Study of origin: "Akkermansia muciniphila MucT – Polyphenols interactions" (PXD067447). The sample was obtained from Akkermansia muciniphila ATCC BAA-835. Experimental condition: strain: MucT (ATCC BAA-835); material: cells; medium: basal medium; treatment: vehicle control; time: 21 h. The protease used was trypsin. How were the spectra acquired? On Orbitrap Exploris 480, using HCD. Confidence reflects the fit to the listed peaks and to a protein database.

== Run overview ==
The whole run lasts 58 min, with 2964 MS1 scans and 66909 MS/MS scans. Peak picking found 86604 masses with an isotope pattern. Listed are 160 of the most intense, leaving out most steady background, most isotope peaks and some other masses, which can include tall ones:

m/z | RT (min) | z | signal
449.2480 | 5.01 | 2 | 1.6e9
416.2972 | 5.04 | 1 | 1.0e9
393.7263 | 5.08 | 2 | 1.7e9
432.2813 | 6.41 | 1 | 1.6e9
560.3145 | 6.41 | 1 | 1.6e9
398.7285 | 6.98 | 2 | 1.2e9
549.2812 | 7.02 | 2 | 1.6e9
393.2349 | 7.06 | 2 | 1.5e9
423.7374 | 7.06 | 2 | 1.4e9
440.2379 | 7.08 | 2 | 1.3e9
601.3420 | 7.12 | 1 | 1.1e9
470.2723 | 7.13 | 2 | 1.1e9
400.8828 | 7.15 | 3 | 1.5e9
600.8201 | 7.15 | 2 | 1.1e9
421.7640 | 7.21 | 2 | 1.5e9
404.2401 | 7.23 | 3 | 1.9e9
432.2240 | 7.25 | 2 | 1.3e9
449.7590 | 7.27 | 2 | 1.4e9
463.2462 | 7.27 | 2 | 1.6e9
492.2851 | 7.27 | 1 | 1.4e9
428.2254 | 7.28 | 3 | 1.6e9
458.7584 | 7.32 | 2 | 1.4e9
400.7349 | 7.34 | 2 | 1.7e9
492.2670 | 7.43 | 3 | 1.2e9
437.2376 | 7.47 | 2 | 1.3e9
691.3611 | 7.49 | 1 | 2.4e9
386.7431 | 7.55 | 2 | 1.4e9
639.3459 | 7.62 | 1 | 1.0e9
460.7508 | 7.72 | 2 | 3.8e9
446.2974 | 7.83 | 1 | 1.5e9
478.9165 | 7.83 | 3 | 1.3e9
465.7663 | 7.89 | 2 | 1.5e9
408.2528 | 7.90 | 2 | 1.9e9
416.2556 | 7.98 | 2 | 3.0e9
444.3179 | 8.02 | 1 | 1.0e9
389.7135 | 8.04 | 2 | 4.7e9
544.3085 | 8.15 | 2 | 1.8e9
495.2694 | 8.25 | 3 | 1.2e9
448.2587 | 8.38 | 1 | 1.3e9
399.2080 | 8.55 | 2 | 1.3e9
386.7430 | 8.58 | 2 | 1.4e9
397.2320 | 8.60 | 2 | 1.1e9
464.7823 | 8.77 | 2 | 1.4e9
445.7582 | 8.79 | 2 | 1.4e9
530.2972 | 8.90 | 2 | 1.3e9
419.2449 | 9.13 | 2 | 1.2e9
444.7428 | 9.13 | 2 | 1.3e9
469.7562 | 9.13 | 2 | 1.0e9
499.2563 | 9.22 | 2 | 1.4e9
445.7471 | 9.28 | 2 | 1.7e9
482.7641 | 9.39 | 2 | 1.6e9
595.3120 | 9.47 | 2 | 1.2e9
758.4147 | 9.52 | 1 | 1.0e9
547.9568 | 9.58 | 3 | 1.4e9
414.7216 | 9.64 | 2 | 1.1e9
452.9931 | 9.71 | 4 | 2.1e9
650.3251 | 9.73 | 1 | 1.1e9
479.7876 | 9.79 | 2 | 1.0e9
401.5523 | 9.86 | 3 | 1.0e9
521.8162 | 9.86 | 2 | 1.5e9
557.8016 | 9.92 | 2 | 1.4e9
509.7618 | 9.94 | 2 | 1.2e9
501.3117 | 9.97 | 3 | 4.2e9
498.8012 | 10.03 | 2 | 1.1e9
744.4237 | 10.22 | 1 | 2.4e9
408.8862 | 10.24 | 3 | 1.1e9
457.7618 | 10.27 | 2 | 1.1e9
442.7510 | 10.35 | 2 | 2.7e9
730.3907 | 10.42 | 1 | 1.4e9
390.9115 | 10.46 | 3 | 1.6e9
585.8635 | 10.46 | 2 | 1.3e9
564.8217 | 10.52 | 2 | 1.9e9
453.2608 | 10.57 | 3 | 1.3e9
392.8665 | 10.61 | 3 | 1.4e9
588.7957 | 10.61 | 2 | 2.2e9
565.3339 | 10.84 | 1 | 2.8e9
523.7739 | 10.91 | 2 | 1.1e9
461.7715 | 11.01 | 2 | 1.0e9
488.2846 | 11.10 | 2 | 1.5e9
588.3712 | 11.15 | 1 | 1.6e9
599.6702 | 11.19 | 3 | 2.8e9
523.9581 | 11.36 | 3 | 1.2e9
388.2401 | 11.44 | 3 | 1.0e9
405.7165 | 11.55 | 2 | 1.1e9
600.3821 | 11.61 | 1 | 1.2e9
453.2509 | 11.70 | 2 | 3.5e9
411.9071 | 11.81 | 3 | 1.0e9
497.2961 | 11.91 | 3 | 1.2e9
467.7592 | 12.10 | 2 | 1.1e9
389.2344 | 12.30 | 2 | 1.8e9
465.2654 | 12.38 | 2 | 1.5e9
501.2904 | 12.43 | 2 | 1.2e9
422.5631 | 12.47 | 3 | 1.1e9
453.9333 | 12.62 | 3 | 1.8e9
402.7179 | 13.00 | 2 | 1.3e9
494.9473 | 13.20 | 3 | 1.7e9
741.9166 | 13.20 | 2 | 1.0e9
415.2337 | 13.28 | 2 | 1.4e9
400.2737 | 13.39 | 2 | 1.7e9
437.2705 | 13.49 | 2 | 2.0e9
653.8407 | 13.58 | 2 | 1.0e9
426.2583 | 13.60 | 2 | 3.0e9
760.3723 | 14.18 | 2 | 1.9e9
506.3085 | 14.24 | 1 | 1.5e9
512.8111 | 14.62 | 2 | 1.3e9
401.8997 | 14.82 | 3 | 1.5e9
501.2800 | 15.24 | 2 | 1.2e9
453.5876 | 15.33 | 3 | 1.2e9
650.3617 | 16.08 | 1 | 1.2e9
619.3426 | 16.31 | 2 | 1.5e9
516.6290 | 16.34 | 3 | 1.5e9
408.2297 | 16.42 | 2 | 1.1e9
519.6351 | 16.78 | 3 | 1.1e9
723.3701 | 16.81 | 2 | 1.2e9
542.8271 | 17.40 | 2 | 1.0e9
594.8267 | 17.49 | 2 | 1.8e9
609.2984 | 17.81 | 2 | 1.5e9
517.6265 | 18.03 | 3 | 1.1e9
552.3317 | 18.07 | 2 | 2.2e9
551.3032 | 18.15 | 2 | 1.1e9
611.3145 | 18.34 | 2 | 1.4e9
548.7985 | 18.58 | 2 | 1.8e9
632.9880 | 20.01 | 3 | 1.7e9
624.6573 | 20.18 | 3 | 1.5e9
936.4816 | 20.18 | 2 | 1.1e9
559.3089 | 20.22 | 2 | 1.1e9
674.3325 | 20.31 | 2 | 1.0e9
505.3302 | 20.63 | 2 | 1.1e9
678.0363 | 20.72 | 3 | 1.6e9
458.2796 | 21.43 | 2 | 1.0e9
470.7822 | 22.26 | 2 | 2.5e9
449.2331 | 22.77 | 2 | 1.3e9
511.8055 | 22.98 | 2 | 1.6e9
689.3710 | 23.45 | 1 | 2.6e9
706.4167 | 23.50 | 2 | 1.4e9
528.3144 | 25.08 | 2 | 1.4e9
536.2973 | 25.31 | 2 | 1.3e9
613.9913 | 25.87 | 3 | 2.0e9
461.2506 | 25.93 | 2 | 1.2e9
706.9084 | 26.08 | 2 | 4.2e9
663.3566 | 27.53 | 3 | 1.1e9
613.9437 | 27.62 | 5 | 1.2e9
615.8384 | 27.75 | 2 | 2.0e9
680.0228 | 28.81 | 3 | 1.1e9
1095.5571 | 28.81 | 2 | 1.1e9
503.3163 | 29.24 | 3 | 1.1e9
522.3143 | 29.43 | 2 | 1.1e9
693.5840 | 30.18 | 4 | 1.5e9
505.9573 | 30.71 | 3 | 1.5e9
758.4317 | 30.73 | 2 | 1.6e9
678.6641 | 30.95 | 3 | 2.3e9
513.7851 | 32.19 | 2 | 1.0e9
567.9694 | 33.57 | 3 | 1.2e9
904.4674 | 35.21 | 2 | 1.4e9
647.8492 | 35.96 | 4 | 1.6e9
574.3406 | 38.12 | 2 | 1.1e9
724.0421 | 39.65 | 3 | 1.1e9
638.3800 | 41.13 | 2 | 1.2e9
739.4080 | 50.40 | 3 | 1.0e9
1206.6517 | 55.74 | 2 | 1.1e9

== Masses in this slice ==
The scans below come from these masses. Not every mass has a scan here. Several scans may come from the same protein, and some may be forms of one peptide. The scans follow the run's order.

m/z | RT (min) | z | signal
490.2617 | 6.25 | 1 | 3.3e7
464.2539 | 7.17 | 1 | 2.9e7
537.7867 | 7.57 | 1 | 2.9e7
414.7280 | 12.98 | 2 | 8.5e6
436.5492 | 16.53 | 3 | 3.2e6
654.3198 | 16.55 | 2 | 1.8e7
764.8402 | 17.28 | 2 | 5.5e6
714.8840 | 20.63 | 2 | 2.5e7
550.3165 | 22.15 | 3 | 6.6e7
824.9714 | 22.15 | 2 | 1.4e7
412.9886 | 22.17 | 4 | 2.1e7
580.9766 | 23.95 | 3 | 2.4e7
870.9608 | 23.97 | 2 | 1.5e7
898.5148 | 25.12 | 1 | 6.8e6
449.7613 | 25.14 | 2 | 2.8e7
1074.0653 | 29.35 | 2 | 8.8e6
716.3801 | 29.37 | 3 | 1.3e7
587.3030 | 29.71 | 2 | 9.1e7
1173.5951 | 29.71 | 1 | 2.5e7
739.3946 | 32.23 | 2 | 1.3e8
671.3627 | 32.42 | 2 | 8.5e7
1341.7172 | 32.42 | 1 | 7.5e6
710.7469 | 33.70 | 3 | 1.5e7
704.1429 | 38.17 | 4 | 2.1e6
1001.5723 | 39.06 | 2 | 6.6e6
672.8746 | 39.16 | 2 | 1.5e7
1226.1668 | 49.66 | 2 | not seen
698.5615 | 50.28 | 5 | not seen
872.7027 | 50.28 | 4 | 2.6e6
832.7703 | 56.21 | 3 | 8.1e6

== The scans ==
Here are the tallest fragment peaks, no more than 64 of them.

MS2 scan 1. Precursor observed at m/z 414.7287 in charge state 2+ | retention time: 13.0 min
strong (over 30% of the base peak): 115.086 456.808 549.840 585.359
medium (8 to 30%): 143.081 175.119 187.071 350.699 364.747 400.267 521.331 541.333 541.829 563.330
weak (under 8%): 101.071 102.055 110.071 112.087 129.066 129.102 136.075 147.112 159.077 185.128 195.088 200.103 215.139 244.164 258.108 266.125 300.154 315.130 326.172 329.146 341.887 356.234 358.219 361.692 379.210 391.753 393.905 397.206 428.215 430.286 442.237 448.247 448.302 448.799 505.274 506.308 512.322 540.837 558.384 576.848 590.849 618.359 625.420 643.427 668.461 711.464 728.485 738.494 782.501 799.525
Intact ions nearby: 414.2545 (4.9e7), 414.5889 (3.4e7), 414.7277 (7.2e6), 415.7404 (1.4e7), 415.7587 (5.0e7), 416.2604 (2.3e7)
Best hit: AGHGLFAR (0.90)
Explained peaks: {"101.071": "a2", "110.071": "immonium H", "112.087": "immonium R-NH3", "129.066": "b2", "175.119": "y1", "266.125": "b3", "350.699": "y6^2+", "379.210": "y7^2+", "506.308": "y4", "563.330": "y5"}
Probably mixed in: AAGEIAGLKVRR/3 at m/z 414.25, with b2 143.081, b3 200.103, b4 329.146, y3 430.286, y4 558.384, y6 728.485, y7 799.525

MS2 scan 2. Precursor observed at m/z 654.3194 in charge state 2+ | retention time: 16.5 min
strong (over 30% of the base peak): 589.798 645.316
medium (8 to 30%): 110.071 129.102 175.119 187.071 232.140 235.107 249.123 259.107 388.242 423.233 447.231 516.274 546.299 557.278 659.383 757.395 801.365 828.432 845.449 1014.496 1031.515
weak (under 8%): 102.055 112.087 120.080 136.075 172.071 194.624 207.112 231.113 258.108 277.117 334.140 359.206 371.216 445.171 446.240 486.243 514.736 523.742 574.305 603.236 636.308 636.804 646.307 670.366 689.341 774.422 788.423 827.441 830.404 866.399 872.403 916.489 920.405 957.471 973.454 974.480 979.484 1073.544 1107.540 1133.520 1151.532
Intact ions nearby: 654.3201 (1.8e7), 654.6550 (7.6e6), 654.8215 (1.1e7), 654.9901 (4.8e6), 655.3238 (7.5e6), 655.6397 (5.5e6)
Best hit: EFGEASLADRGR (0.99)
Explained peaks: {"102.055": "a1", "112.087": "immonium R-NH3", "120.080": "immonium F", "175.119": "y1", "187.071": "internal GE", "232.140": "y2", "249.123": "a2", "258.108": "internal GEA", "259.107": "b2-H2O", "277.117": "b2", "334.140": "b3", "371.216": "y3-NH3", "388.242": "y3", "423.233": "y8^2+", "445.171": "b4-H2O", "486.243": "y4-NH3", "557.278": "y5-NH3", "574.305": "y5", "589.798": "y11^2+", "603.236": "b6-H2O", "645.316": "precursor-H2O^2+", "670.366": "y6-NH3", "757.395": "y7-NH3", "774.422": "y7", "827.441": "y8-H2O", "828.432": "y8-NH3", "920.405": "b9", "957.471": "y9-NH3", "1014.496": "y10-NH3", "1031.515": "y10", "1133.520": "b11"}
Probably mixed in: NGSVKDTQTDAGELVSQGR/3 at m/z 654.66, with b2 172.071, y4 447.231, y5 546.299, y6 659.383, y7 788.423, b8 830.404, y8 845.449, y9 916.489

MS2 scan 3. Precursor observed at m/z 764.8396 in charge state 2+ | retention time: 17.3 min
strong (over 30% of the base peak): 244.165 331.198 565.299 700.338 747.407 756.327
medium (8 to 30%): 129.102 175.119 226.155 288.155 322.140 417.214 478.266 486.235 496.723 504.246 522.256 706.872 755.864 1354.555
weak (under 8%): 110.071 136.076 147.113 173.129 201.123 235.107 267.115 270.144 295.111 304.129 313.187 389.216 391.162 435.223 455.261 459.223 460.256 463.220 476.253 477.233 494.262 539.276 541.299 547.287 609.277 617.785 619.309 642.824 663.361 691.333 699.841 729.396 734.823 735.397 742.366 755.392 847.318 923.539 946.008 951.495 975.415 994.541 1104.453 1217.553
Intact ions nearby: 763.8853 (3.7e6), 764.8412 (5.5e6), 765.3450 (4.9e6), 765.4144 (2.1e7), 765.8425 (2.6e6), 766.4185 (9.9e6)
Best hit: unidentified

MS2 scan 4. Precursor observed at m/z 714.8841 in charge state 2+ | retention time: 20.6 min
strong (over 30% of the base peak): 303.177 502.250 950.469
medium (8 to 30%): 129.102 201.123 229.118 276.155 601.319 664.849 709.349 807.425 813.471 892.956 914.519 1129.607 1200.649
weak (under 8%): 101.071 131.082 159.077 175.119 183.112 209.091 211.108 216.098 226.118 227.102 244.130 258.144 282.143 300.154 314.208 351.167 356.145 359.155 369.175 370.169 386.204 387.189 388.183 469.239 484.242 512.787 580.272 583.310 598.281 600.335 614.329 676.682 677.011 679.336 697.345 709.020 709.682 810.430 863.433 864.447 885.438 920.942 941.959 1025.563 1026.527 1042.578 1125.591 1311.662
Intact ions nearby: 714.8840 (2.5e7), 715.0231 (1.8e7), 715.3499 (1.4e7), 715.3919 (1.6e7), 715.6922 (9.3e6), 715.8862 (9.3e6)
Best hit: EVASQTVLVPEEK (0.99)
Explained peaks: {"101.071": "immonium Q", "129.102": "y1-H2O", "131.082": "internal AS-CO", "159.077": "internal AS", "201.123": "a2", "209.091": "internal PE-H2O", "211.108": "b2-H2O", "216.098": "internal SQ", "227.102": "internal PE", "229.118": "b2", "258.144": "y2-H2O", "276.155": "y2", "282.143": "b3-H2O", "300.154": "b3", "314.208": "internal TVL", "356.145": "internal PEE", "369.175": "b4-H2O", "386.204": "internal VASQ", "387.189": "b4", "388.183": "internal ASQT", "484.242": "y4-H2O", "502.250": "y4", "512.787": "y9-H2O^2+", "583.310": "y5-H2O", "598.281": "b6-H2O", "601.319": "y5", "697.345": "b7-H2O", "810.430": "b8-H2O", "813.471": "y7", "914.519": "y8", "1042.578": "y9", "1129.607": "y10", "1200.649": "y11"}

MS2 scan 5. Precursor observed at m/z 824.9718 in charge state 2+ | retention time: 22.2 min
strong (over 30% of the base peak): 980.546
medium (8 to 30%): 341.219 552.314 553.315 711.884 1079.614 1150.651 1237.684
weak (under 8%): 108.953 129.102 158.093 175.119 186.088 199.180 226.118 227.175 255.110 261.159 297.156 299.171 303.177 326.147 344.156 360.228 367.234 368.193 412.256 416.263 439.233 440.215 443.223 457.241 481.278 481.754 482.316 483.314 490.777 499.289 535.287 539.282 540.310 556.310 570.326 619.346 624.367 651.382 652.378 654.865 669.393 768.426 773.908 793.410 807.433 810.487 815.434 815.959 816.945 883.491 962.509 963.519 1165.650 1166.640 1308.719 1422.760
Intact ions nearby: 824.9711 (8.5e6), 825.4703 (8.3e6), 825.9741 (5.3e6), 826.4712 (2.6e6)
Best hit: LLNASAVPCKVHLGAR (0.99)
Explained peaks: {"158.093": "y1-NH3", "175.119": "y1", "186.088": "internal NA", "199.180": "a2", "227.175": "b2", "299.171": "internal LNA", "303.177": "y3", "341.219": "b3", "344.156": "internal NASA", "412.256": "b4", "416.263": "y4", "481.278": "b5-H2O", "490.777": "y9^2+", "499.289": "b5", "540.310": "y10^2+", "552.314": "b6-H2O", "553.315": "y5", "570.326": "b6", "619.346": "y12^2+", "651.382": "b7-H2O", "654.865": "y13^2+", "669.393": "b7", "711.884": "y14^2+", "768.426": "y15^2+", "815.959": "precursor-H2O^2+", "883.491": "y8", "963.519": "y9-NH3", "980.546": "y9", "1079.614": "y10", "1150.651": "y11", "1237.684": "y12", "1308.719": "y13", "1422.760": "y14"}

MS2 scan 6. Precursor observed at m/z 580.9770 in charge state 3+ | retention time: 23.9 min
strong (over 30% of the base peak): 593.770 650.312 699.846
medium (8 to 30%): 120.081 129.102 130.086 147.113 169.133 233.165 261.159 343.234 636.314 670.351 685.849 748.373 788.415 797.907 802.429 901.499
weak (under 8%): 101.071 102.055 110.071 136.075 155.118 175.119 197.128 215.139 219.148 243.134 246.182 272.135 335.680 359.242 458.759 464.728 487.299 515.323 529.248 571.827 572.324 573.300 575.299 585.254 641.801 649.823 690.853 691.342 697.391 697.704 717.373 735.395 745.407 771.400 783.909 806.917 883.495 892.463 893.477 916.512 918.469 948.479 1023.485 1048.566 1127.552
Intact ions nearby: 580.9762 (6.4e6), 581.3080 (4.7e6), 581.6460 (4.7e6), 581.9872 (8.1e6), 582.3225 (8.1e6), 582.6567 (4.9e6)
Best hit: RDERELEEELVPVK (0.99)
Explained peaks: {"102.055": "immonium E", "129.102": "y1-H2O", "130.086": "y1-NH3", "147.113": "y1", "169.133": "internal VP-CO", "197.128": "internal VP", "215.139": "internal EL-CO", "243.134": "internal EL", "246.182": "y2", "272.135": "b2", "343.234": "y3", "464.728": "b7^2+", "529.248": "b8^2+", "575.299": "precursor-NH3^3+", "585.254": "b9-NH3^2+", "593.770": "b9^2+", "641.801": "b10-NH3^2+", "650.312": "b10^2+", "699.846": "b11^2+", "735.395": "y12^2+", "748.373": "b12^2+", "783.909": "y13-H2O^2+", "797.907": "b13^2+"}

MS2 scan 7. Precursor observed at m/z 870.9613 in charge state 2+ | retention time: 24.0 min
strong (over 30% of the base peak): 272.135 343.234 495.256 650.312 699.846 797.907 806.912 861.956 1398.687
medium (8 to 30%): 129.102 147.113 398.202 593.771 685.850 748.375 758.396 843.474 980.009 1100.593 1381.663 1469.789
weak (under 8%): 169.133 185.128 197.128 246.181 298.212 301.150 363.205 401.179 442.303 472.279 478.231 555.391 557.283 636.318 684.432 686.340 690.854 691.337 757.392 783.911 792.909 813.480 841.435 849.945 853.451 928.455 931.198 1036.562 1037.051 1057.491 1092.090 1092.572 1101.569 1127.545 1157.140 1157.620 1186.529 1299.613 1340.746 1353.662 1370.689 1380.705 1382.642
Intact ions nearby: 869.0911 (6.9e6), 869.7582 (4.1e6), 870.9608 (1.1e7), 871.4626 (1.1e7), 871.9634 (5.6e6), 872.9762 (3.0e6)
Same neutral mass as scan 6, in a different charge state and at about the same time. The peaks in common include scan 6's b9^2+, b10^2+, b11^2+, b12^2+, b13^2+, y1, y2 and y3.
Best hit: RDERELEEELVPVK (0.99)
Explained peaks: {"129.102": "y1-H2O", "147.113": "y1", "169.133": "internal VP-CO", "197.128": "internal VP", "246.181": "y2", "272.135": "b2", "343.234": "y3", "401.179": "b3", "442.303": "y4", "555.391": "y5", "557.283": "b4", "593.771": "b9^2+", "650.312": "b10^2+", "684.432": "y6", "691.337": "b11-NH3^2+", "699.846": "b11^2+", "748.375": "b12^2+", "783.911": "y13-H2O^2+", "792.909": "y13^2+", "797.907": "b13^2+", "813.480": "y7", "861.956": "precursor-H2O^2+", "928.455": "b7", "1057.491": "b8", "1186.529": "b9", "1299.613": "b10", "1340.746": "y11", "1370.689": "a11", "1381.663": "b11-NH3", "1398.687": "b11", "1469.789": "y12"}

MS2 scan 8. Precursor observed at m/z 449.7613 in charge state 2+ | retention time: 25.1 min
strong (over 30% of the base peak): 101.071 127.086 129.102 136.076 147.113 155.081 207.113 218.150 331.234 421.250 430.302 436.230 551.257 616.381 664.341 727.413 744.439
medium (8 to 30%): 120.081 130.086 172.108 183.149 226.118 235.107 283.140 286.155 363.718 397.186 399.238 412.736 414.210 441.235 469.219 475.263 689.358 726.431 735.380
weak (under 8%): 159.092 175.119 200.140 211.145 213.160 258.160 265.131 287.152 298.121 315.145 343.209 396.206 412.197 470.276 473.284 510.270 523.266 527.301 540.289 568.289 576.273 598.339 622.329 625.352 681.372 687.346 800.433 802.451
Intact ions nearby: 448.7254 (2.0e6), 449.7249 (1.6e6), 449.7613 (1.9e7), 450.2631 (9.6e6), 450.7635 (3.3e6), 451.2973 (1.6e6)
Best hit: GPQWVLAK (0.99)
Explained peaks: {"101.071": "immonium Q", "127.086": "a2", "129.102": "y1-H2O", "130.086": "y1-NH3", "147.113": "y1", "155.081": "b2", "159.092": "immonium W", "200.140": "y2-H2O", "213.160": "internal VL", "218.150": "y2", "226.118": "internal PQ", "258.160": "internal WV-CO", "265.131": "b3-H2O", "283.140": "b3", "286.155": "internal WV", "287.152": "internal QW-CO", "315.145": "internal QW", "331.234": "y3", "399.238": "internal WVL", "412.197": "internal PQW", "412.736": "y7-NH3^2+", "421.250": "y7^2+", "430.302": "y4", "469.219": "b4", "470.276": "internal WVLA", "527.301": "internal QWVL", "540.289": "a5", "551.257": "b5-NH3", "568.289": "b5", "616.381": "y5", "664.341": "b6-NH3", "681.372": "b6", "727.413": "y6-NH3", "735.380": "b7-NH3", "744.439": "y6"}

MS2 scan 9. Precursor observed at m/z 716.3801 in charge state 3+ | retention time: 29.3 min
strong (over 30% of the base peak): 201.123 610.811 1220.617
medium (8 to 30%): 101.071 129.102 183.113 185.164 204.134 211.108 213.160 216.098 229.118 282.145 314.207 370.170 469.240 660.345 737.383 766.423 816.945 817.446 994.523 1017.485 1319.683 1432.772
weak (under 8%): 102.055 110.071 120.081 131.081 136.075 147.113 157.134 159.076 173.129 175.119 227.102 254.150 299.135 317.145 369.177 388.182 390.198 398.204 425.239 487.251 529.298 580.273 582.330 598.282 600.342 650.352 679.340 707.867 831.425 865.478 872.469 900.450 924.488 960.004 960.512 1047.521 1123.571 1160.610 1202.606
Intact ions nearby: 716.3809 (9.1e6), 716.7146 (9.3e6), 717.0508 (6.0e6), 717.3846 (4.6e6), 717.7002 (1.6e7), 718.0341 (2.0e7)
Relative to scan 4, this peptide measures about 718.36 Da heavier. Recurring here: that scan's b2. Shifted by that mass: scan 4's y2 to 994.523 (y9 here), y4 to 1220.617 (y11 here), y5 to 1319.683 (y12 here).
Best hit: EVASQTVLVPEEKSFLGEGK (0.99)
Explained peaks: {"101.071": "immonium Q", "102.055": "a1", "120.081": "immonium F", "129.102": "y1-H2O", "131.081": "internal AS-CO", "147.113": "y1", "159.076": "internal AS", "185.164": "internal VL-CO", "201.123": "a2", "204.134": "y2", "211.108": "b2-H2O", "213.160": "internal VL", "216.098": "internal SQ", "227.102": "internal PE", "229.118": "b2", "282.145": "b3-H2O", "299.135": "internal SQT-H2O", "314.207": "internal TVL", "317.145": "internal SQT", "369.177": "b4-H2O", "388.182": "internal ASQT", "390.198": "y4", "598.282": "b6-H2O", "610.811": "y11^2+", "650.352": "y6", "660.345": "y12^2+", "737.383": "y7", "766.423": "y14^2+", "816.945": "y15^2+", "817.446": "y15^2+ 13C", "865.478": "y8", "872.469": "y16-NH3^2+", "924.488": "y17^2+", "960.004": "y18^2+", "960.512": "y18^2+ 13C", "994.523": "y9", "1123.571": "y10", "1202.606": "y11-H2O", "1220.617": "y11", "1319.683": "y12", "1432.772": "y13"}

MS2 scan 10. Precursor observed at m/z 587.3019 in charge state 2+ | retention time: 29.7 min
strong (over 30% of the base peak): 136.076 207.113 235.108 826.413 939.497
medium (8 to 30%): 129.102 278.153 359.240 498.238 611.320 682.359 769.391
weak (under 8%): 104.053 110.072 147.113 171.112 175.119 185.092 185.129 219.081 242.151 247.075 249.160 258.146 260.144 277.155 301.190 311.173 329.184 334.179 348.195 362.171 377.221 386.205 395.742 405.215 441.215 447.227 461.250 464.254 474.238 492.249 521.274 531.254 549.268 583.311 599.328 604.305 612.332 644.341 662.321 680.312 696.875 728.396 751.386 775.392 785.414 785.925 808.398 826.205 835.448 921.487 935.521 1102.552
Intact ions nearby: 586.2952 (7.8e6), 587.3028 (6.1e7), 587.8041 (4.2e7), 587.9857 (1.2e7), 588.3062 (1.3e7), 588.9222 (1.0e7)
Best hit: AYLGSALGYMK (0.99)
Explained peaks: {"104.053": "immonium M", "129.102": "y1-H2O", "136.076": "immonium Y", "147.113": "y1", "171.112": "internal LG", "185.129": "internal AL", "207.113": "a2", "235.108": "b2", "242.151": "internal ALG", "249.160": "internal YL-CO", "258.146": "internal LGS", "260.144": "y2-H2O", "277.155": "internal YL", "278.153": "y2", "329.184": "internal LGSA", "348.195": "b3", "377.221": "a4", "405.215": "b4", "441.215": "y3", "461.250": "y9-H2O^2+", "464.254": "a5", "474.238": "b5-H2O", "492.249": "b5", "498.238": "y4", "611.320": "y5", "682.359": "y6", "751.386": "y7-H2O", "769.391": "y7", "808.398": "y8-H2O", "826.413": "y8", "921.487": "y9-H2O", "939.497": "y9", "1102.552": "y10"}

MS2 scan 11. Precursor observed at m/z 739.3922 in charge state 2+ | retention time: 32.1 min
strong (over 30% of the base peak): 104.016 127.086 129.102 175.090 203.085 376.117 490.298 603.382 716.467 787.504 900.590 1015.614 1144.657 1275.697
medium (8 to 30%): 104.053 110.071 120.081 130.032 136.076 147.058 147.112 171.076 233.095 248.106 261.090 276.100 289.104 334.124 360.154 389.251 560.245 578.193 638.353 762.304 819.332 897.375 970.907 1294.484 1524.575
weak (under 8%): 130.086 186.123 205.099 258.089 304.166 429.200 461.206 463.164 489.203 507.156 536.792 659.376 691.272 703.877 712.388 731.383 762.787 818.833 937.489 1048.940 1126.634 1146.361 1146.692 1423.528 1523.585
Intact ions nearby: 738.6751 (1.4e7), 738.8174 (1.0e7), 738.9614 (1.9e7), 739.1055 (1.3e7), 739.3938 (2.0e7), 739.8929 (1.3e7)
Best hit: no peptide assigned

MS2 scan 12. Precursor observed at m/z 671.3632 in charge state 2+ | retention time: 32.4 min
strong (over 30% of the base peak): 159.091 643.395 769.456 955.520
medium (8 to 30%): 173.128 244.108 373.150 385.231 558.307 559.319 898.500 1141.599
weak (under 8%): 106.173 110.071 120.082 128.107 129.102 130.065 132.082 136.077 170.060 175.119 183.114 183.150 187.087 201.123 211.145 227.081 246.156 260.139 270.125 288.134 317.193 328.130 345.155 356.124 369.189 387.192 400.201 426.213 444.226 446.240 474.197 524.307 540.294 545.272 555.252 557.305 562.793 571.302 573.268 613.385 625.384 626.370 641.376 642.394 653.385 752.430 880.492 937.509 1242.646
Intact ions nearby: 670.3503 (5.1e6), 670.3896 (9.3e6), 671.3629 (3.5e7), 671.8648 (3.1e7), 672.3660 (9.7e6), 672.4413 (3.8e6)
Best hit: VTWGEPIIEAAR (0.99)
Explained peaks: {"159.091": "immonium W", "173.128": "a2", "175.119": "y1", "183.114": "b2-H2O", "183.150": "internal PI-CO", "201.123": "b2", "211.145": "internal PI", "244.108": "internal WG", "246.156": "y2", "260.139": "internal TW-CO", "270.125": "internal TW-H2O", "288.134": "internal TW", "317.193": "y3", "345.155": "internal TWG", "369.189": "b3-H2O", "373.150": "internal WGE", "385.231": "y7^2+", "426.213": "b4-H2O", "444.226": "b4", "446.240": "y4", "474.197": "internal TWGE", "524.307": "internal PIIEA", "545.272": "a5", "555.252": "b5-H2O", "559.319": "y5", "562.793": "y10-NH3^2+", "571.302": "y10^2+", "573.268": "b5", "752.430": "y7-NH3", "769.456": "y7", "880.492": "y8-H2O", "898.500": "y8", "937.509": "y9-H2O", "955.520": "y9", "1141.599": "y10", "1242.646": "y11"}

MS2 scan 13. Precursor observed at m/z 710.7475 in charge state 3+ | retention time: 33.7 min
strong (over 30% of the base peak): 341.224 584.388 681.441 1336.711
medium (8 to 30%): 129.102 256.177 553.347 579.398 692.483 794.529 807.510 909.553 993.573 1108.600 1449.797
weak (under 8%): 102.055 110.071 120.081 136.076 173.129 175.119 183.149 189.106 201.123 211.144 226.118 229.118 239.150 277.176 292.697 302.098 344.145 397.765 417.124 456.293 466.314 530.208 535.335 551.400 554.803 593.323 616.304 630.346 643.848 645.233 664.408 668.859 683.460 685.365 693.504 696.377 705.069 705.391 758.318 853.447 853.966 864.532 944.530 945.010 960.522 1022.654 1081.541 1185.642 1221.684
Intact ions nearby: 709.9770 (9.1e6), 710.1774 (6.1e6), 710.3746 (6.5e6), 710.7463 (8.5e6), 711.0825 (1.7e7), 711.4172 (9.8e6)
Best hit: VRPLILDGEDLDLPPALRK (0.99)
Explained peaks: {"102.055": "immonium E", "120.081": "b2-NH3^2+", "129.102": "y1-H2O", "183.149": "internal PL-CO", "201.123": "internal LD-CO", "211.144": "internal PL", "229.118": "internal LD", "239.150": "b2-NH3", "256.177": "b2", "292.697": "y5^2+", "302.098": "internal DGE", "341.224": "y6^2+", "344.145": "internal DLD", "397.765": "y7^2+", "417.124": "internal DGED", "466.314": "b4", "535.335": "internal PPALR", "551.400": "a5", "554.803": "b10^2+", "579.398": "b5", "584.388": "y5", "664.408": "y6-NH3", "668.859": "b12^2+", "681.441": "y6", "692.483": "b6", "705.069": "precursor-NH3^3+", "794.529": "y7", "807.510": "b7", "864.532": "b8", "909.553": "y8", "993.573": "b9", "1108.600": "b10", "1221.684": "b11", "1336.711": "b12", "1449.797": "b13"}

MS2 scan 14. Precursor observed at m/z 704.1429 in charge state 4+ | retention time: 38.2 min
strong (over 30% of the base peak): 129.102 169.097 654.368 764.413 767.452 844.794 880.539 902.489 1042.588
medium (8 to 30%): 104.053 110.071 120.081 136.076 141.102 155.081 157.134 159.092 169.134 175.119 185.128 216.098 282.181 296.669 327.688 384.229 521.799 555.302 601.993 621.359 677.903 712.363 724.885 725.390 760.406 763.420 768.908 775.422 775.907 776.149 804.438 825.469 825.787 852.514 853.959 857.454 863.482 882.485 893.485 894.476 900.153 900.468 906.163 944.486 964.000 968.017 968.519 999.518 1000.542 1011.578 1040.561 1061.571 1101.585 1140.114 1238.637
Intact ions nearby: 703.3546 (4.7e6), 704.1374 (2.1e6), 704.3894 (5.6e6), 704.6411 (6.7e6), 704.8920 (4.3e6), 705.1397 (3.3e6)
Best hit: none found

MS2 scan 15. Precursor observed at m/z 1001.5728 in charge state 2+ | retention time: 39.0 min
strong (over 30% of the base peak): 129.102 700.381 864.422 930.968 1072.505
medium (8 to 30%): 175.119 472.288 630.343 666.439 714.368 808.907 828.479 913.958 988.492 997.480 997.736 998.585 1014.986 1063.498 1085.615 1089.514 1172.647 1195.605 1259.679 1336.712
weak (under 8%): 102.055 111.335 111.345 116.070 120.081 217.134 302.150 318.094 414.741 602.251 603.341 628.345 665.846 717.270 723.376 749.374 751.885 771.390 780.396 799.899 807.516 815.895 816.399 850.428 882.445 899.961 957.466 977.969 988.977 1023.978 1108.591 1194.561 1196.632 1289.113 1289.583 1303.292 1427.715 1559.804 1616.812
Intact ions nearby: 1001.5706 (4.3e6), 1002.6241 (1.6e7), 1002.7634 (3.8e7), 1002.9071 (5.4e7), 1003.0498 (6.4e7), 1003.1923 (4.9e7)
Compared with scan 13, the neutral mass is about 128.09 Da lighter. Shared peaks include that scan's b7, b10 and b12. Shifted by that mass: that scan's y7 to 666.439 (y6 here).
Best hit: VRPLILDGEDLDLPPALR (0.60)
Explained peaks: {"102.055": "immonium E", "175.119": "y1", "666.439": "y6", "807.516": "b7", "1108.591": "b10", "1336.712": "b12"}

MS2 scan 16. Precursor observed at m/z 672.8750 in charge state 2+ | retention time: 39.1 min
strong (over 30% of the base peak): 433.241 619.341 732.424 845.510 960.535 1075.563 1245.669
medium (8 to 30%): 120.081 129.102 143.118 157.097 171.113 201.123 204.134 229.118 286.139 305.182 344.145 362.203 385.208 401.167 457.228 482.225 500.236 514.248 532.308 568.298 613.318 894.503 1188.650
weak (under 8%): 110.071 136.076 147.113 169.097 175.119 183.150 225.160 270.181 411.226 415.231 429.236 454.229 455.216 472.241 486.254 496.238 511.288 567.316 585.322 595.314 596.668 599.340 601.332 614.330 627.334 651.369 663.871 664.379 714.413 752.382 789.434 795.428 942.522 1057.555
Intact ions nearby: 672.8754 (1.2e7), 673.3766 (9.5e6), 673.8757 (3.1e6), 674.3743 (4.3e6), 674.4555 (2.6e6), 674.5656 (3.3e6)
Best hit: VGLDDLLSVAGTGK (0.99)
Explained peaks: {"129.102": "a2", "143.118": "internal GL-CO", "147.113": "y1", "157.097": "b2", "171.113": "internal GL", "201.123": "internal LS", "204.134": "y2", "229.118": "internal LD", "270.181": "b3", "286.139": "internal GLD", "305.182": "y3", "344.145": "internal LDD", "362.203": "y4", "385.208": "b4", "401.167": "internal GLDD", "415.231": "y5-H2O", "429.236": "internal DLLS", "433.241": "y5", "457.228": "internal LDDL", "472.241": "a5", "482.225": "b5-H2O", "500.236": "b5", "532.308": "y6", "585.322": "a6", "595.314": "b6-H2O", "601.332": "y7-H2O", "613.318": "b6", "614.330": "y13-H2O^2+", "619.341": "y7", "663.871": "precursor-H2O^2+", "664.379": "precursor-H2O^2+ 13C", "714.413": "y8-H2O", "732.424": "y8", "795.428": "b8-H2O", "845.510": "y9", "942.522": "y10-H2O", "960.535": "y10", "1057.555": "y11-H2O", "1075.563": "y11", "1188.650": "y12", "1245.669": "y13"}

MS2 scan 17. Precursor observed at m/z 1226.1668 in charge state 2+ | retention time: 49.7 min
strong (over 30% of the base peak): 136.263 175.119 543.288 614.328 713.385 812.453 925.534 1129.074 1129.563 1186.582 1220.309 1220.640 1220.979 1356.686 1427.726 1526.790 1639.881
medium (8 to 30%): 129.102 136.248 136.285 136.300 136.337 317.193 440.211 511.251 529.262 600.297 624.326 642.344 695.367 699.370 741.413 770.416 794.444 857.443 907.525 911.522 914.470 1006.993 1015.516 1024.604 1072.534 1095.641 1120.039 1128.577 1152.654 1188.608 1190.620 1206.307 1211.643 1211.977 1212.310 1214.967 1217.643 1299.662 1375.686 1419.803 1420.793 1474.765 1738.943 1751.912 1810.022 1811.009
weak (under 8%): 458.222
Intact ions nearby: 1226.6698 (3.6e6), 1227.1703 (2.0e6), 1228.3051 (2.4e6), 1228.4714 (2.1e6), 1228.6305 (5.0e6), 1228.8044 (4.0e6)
Best hit: ALEGSALAVLVAGLGGGTGSGVAPEAAR (0.99)
Explained peaks: {"175.119": "y1", "317.193": "y3", "440.211": "b5-H2O", "458.222": "b5", "511.251": "b6-H2O", "529.262": "b6", "543.288": "y5", "614.328": "y6", "642.344": "b7", "695.367": "b8-H2O", "713.385": "b8", "770.416": "y8", "794.444": "b9-H2O", "812.453": "b9", "857.443": "y9", "907.525": "b10-H2O", "914.470": "y10", "925.534": "b10", "1015.516": "y11", "1024.604": "b11", "1072.534": "y12", "1095.641": "b12", "1129.563": "y13", "1152.654": "b13", "1186.582": "y14", "1217.643": "precursor-NH3^2+", "1299.662": "y15", "1356.686": "y16", "1427.726": "y17", "1526.790": "y18", "1639.881": "y19", "1738.943": "b21"}

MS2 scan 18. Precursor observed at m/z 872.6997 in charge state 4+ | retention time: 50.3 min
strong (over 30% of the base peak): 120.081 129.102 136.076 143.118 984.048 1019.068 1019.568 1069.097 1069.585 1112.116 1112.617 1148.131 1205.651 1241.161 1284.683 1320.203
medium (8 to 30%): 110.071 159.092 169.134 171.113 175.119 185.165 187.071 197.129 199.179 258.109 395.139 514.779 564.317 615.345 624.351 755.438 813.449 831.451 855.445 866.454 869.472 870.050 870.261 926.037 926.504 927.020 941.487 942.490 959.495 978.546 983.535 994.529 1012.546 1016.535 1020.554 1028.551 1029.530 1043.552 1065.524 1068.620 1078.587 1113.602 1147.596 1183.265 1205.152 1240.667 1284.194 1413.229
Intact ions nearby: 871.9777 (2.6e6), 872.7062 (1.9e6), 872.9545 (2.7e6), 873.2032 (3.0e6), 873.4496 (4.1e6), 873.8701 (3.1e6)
Best hit: GICSFGVGEASADASVADILDQVRHSPLFLEKR (0.90)
Explained peaks: {"110.071": "immonium H", "120.081": "immonium F", "143.118": "a2", "171.113": "b2", "175.119": "y1", "258.109": "internal GEA", "395.139": "internal CSFG", "755.438": "y12^2+", "926.037": "y15^2+", "1019.068": "y17^2+", "1019.568": "y17^2+ 13C", "1112.116": "y19^2+", "1112.617": "y19^2+ 13C", "1205.152": "y21^2+", "1205.651": "y21^2+ 13C", "1240.667": "y22^2+", "1241.161": "y22^2+ 13C", "1284.194": "y23^2+"}

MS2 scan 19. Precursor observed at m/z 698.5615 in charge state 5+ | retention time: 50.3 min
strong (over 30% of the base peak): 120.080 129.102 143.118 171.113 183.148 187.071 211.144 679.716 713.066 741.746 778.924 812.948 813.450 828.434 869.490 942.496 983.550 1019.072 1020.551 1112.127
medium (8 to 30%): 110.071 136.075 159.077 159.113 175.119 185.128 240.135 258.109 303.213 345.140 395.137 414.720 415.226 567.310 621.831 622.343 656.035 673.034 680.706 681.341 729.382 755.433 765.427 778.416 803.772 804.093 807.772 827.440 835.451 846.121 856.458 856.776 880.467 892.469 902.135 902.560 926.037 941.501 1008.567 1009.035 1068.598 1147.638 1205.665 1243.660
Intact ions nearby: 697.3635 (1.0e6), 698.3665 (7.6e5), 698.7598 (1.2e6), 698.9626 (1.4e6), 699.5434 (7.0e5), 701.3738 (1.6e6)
Best hit: GICSFGVGEASADASVADILDQVRHSPLFLEKR isolated at M+1 (0.99)
Explained peaks: {"110.071": "immonium H", "120.080": "immonium F", "143.118": "a2", "159.077": "internal AS", "171.113": "b2", "175.119": "y1", "183.148": "internal PL-CO", "187.071": "internal GE", "211.144": "internal PL", "258.109": "internal GEA", "303.213": "y2", "345.140": "internal GEAS", "395.137": "internal CSFG", "415.226": "y3-NH3", "656.035": "y16^3+", "679.716": "y17^3+", "741.746": "y19^3+", "755.433": "y12^2+", "765.427": "y20^3+", "803.772": "y21^3+", "812.948": "y13^2+", "813.450": "y13^2+ 13C", "827.440": "y22^3+", "856.458": "y23^3+", "869.490": "y14^2+", "902.560": "y7", "926.037": "y15^2+", "983.550": "y16^2+", "1019.072": "y17^2+", "1068.598": "y18^2+", "1112.127": "y19^2+", "1147.638": "y20^2+"}

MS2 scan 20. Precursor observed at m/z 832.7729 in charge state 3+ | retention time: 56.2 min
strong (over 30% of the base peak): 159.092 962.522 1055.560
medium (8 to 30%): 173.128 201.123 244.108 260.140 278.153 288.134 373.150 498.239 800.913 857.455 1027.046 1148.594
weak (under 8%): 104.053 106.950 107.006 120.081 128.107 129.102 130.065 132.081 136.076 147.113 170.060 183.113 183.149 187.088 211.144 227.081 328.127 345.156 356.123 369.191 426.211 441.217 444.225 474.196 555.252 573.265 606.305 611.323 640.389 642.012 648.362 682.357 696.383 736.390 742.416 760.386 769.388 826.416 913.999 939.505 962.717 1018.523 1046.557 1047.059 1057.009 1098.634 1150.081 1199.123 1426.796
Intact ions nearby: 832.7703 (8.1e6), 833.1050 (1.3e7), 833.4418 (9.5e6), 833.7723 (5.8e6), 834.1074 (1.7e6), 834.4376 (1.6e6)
Relative to scan 12, this peptide measures about 1154.59 Da heavier. Recurring here: scan 12's b2, b4 and b5. Shifted by that mass, divided by the ion's charge: that scan's y7^2+ to 962.522 (y18^2+ here), y10^2+ to 1148.594 (y21^2+ here).
Best hit: VTWGEPIIEAARAYLGSALGYMK (0.99)
Explained peaks: {"104.053": "immonium M", "129.102": "y1-H2O", "136.076": "immonium Y", "147.113": "y1", "159.092": "immonium W", "173.128": "a2", "183.113": "b2-H2O", "183.149": "internal PI-CO", "201.123": "b2", "211.144": "internal PI", "244.108": "internal WG", "260.140": "internal TW-CO", "278.153": "y2", "288.134": "internal TW", "345.156": "internal TWG", "369.191": "b3-H2O", "373.150": "internal WGE", "426.211": "b4-H2O", "441.217": "y3", "444.225": "b4", "474.196": "internal TWGE", "498.239": "y4", "555.252": "b5-H2O", "573.265": "b5", "611.323": "y5", "682.357": "y6", "736.390": "y14^2+", "769.388": "y7", "800.913": "y15^2+", "826.416": "y8", "857.455": "y16^2+", "913.999": "y17^2+", "939.505": "y9", "962.522": "y18^2+", "1018.523": "y19-NH3^2+", "1027.046": "y19^2+", "1046.557": "y20-H2O^2+", "1047.059": "y20-H2O^2+ 13C", "1055.560": "y20^2+", "1148.594": "y21^2+", "1199.123": "y22^2+"}

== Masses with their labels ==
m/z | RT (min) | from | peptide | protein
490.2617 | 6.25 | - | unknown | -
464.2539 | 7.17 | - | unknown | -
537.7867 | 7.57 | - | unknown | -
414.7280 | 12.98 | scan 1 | AGHGLFAR | Tubulin/FtsZ GTPase (B2ULV2)
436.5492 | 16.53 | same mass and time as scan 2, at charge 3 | EFGEASLADRGR | 2-oxoisovalerate dehydrogenase subunit alpha (B2UQI5)
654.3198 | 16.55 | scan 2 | EFGEASLADRGR | 2-oxoisovalerate dehydrogenase subunit alpha (B2UQI5)
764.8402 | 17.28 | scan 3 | unknown | -
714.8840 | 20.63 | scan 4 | EVASQTVLVPEEK | Tubulin/FtsZ GTPase (B2ULV2)
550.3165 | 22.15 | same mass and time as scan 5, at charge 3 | LLNASAVPCKVHLGAR | Tubulin/FtsZ GTPase (B2ULV2)
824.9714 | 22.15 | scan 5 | LLNASAVPCKVHLGAR | Tubulin/FtsZ GTPase (B2ULV2)
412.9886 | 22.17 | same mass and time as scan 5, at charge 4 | LLNASAVPCKVHLGAR | Tubulin/FtsZ GTPase (B2ULV2)
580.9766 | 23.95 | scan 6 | RDERELEEELVPVK | Tubulin/FtsZ GTPase (B2ULV2)
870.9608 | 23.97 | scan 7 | RDERELEEELVPVK | Tubulin/FtsZ GTPase (B2ULV2)
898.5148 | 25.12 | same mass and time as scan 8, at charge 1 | GPQWVLAK | 2-oxoisovalerate dehydrogenase subunit alpha (B2UQI5)
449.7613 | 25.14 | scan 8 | GPQWVLAK | 2-oxoisovalerate dehydrogenase subunit alpha (B2UQI5)
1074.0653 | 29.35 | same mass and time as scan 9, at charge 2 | EVASQTVLVPEEKSFLGEGK | Tubulin/FtsZ GTPase (B2ULV2)
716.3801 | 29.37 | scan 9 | EVASQTVLVPEEKSFLGEGK | Tubulin/FtsZ GTPase (B2ULV2)
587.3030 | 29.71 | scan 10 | AYLGSALGYMK | 2-oxoisovalerate dehydrogenase subunit alpha (B2UQI5)
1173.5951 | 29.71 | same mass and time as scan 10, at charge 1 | AYLGSALGYMK | 2-oxoisovalerate dehydrogenase subunit alpha (B2UQI5)
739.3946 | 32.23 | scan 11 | unknown | -
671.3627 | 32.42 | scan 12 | VTWGEPIIEAAR | 2-oxoisovalerate dehydrogenase subunit alpha (B2UQI5)
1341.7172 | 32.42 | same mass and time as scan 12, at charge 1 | VTWGEPIIEAAR | 2-oxoisovalerate dehydrogenase subunit alpha (B2UQI5)
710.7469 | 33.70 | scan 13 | VRPLILDGEDLDLPPALRK | Tubulin/FtsZ GTPase (B2ULV2)
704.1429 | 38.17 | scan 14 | unknown | -
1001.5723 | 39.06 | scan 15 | VRPLILDGEDLDLPPALR (uncertain) | Tubulin/FtsZ GTPase (B2ULV2), if the peptide is right
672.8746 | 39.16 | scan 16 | VGLDDLLSVAGTGK | Tubulin/FtsZ GTPase (B2ULV2)
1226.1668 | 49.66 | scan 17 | ALEGSALAVLVAGLGGGTGSGVAPEAAR | Tubulin/FtsZ GTPase (B2ULV2)
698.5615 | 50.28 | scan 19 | GICSFGVGEASADASVADILDQVRHSPLFLEKR isolated at M+1 | Tubulin/FtsZ GTPase (B2ULV2)
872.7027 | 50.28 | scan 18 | GICSFGVGEASADASVADILDQVRHSPLFLEKR | Tubulin/FtsZ GTPase (B2ULV2)
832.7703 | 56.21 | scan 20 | VTWGEPIIEAARAYLGSALGYMK | 2-oxoisovalerate dehydrogenase subunit alpha (B2UQI5)

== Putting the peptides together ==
- Scans 1, 4, 5, 6, 7, 9, 13, 16, 17, 18 and 19: 9 peptides of Tubulin/FtsZ GTPase (Amuc_0152, B2ULV2). These scans cover residues 51-66, 94-121, 212-258, 335-354, 385-398 and 453-479 of its 485 residues. Scan 15 may belong here too.
- Scans 2, 8, 10, 12 and 20: 5 peptides of 2-oxoisovalerate dehydrogenase subunit alpha (Amuc_0887, B2UQI5). These scans cover residues 59-81, 174-185 and 218-225 of its 312 residues.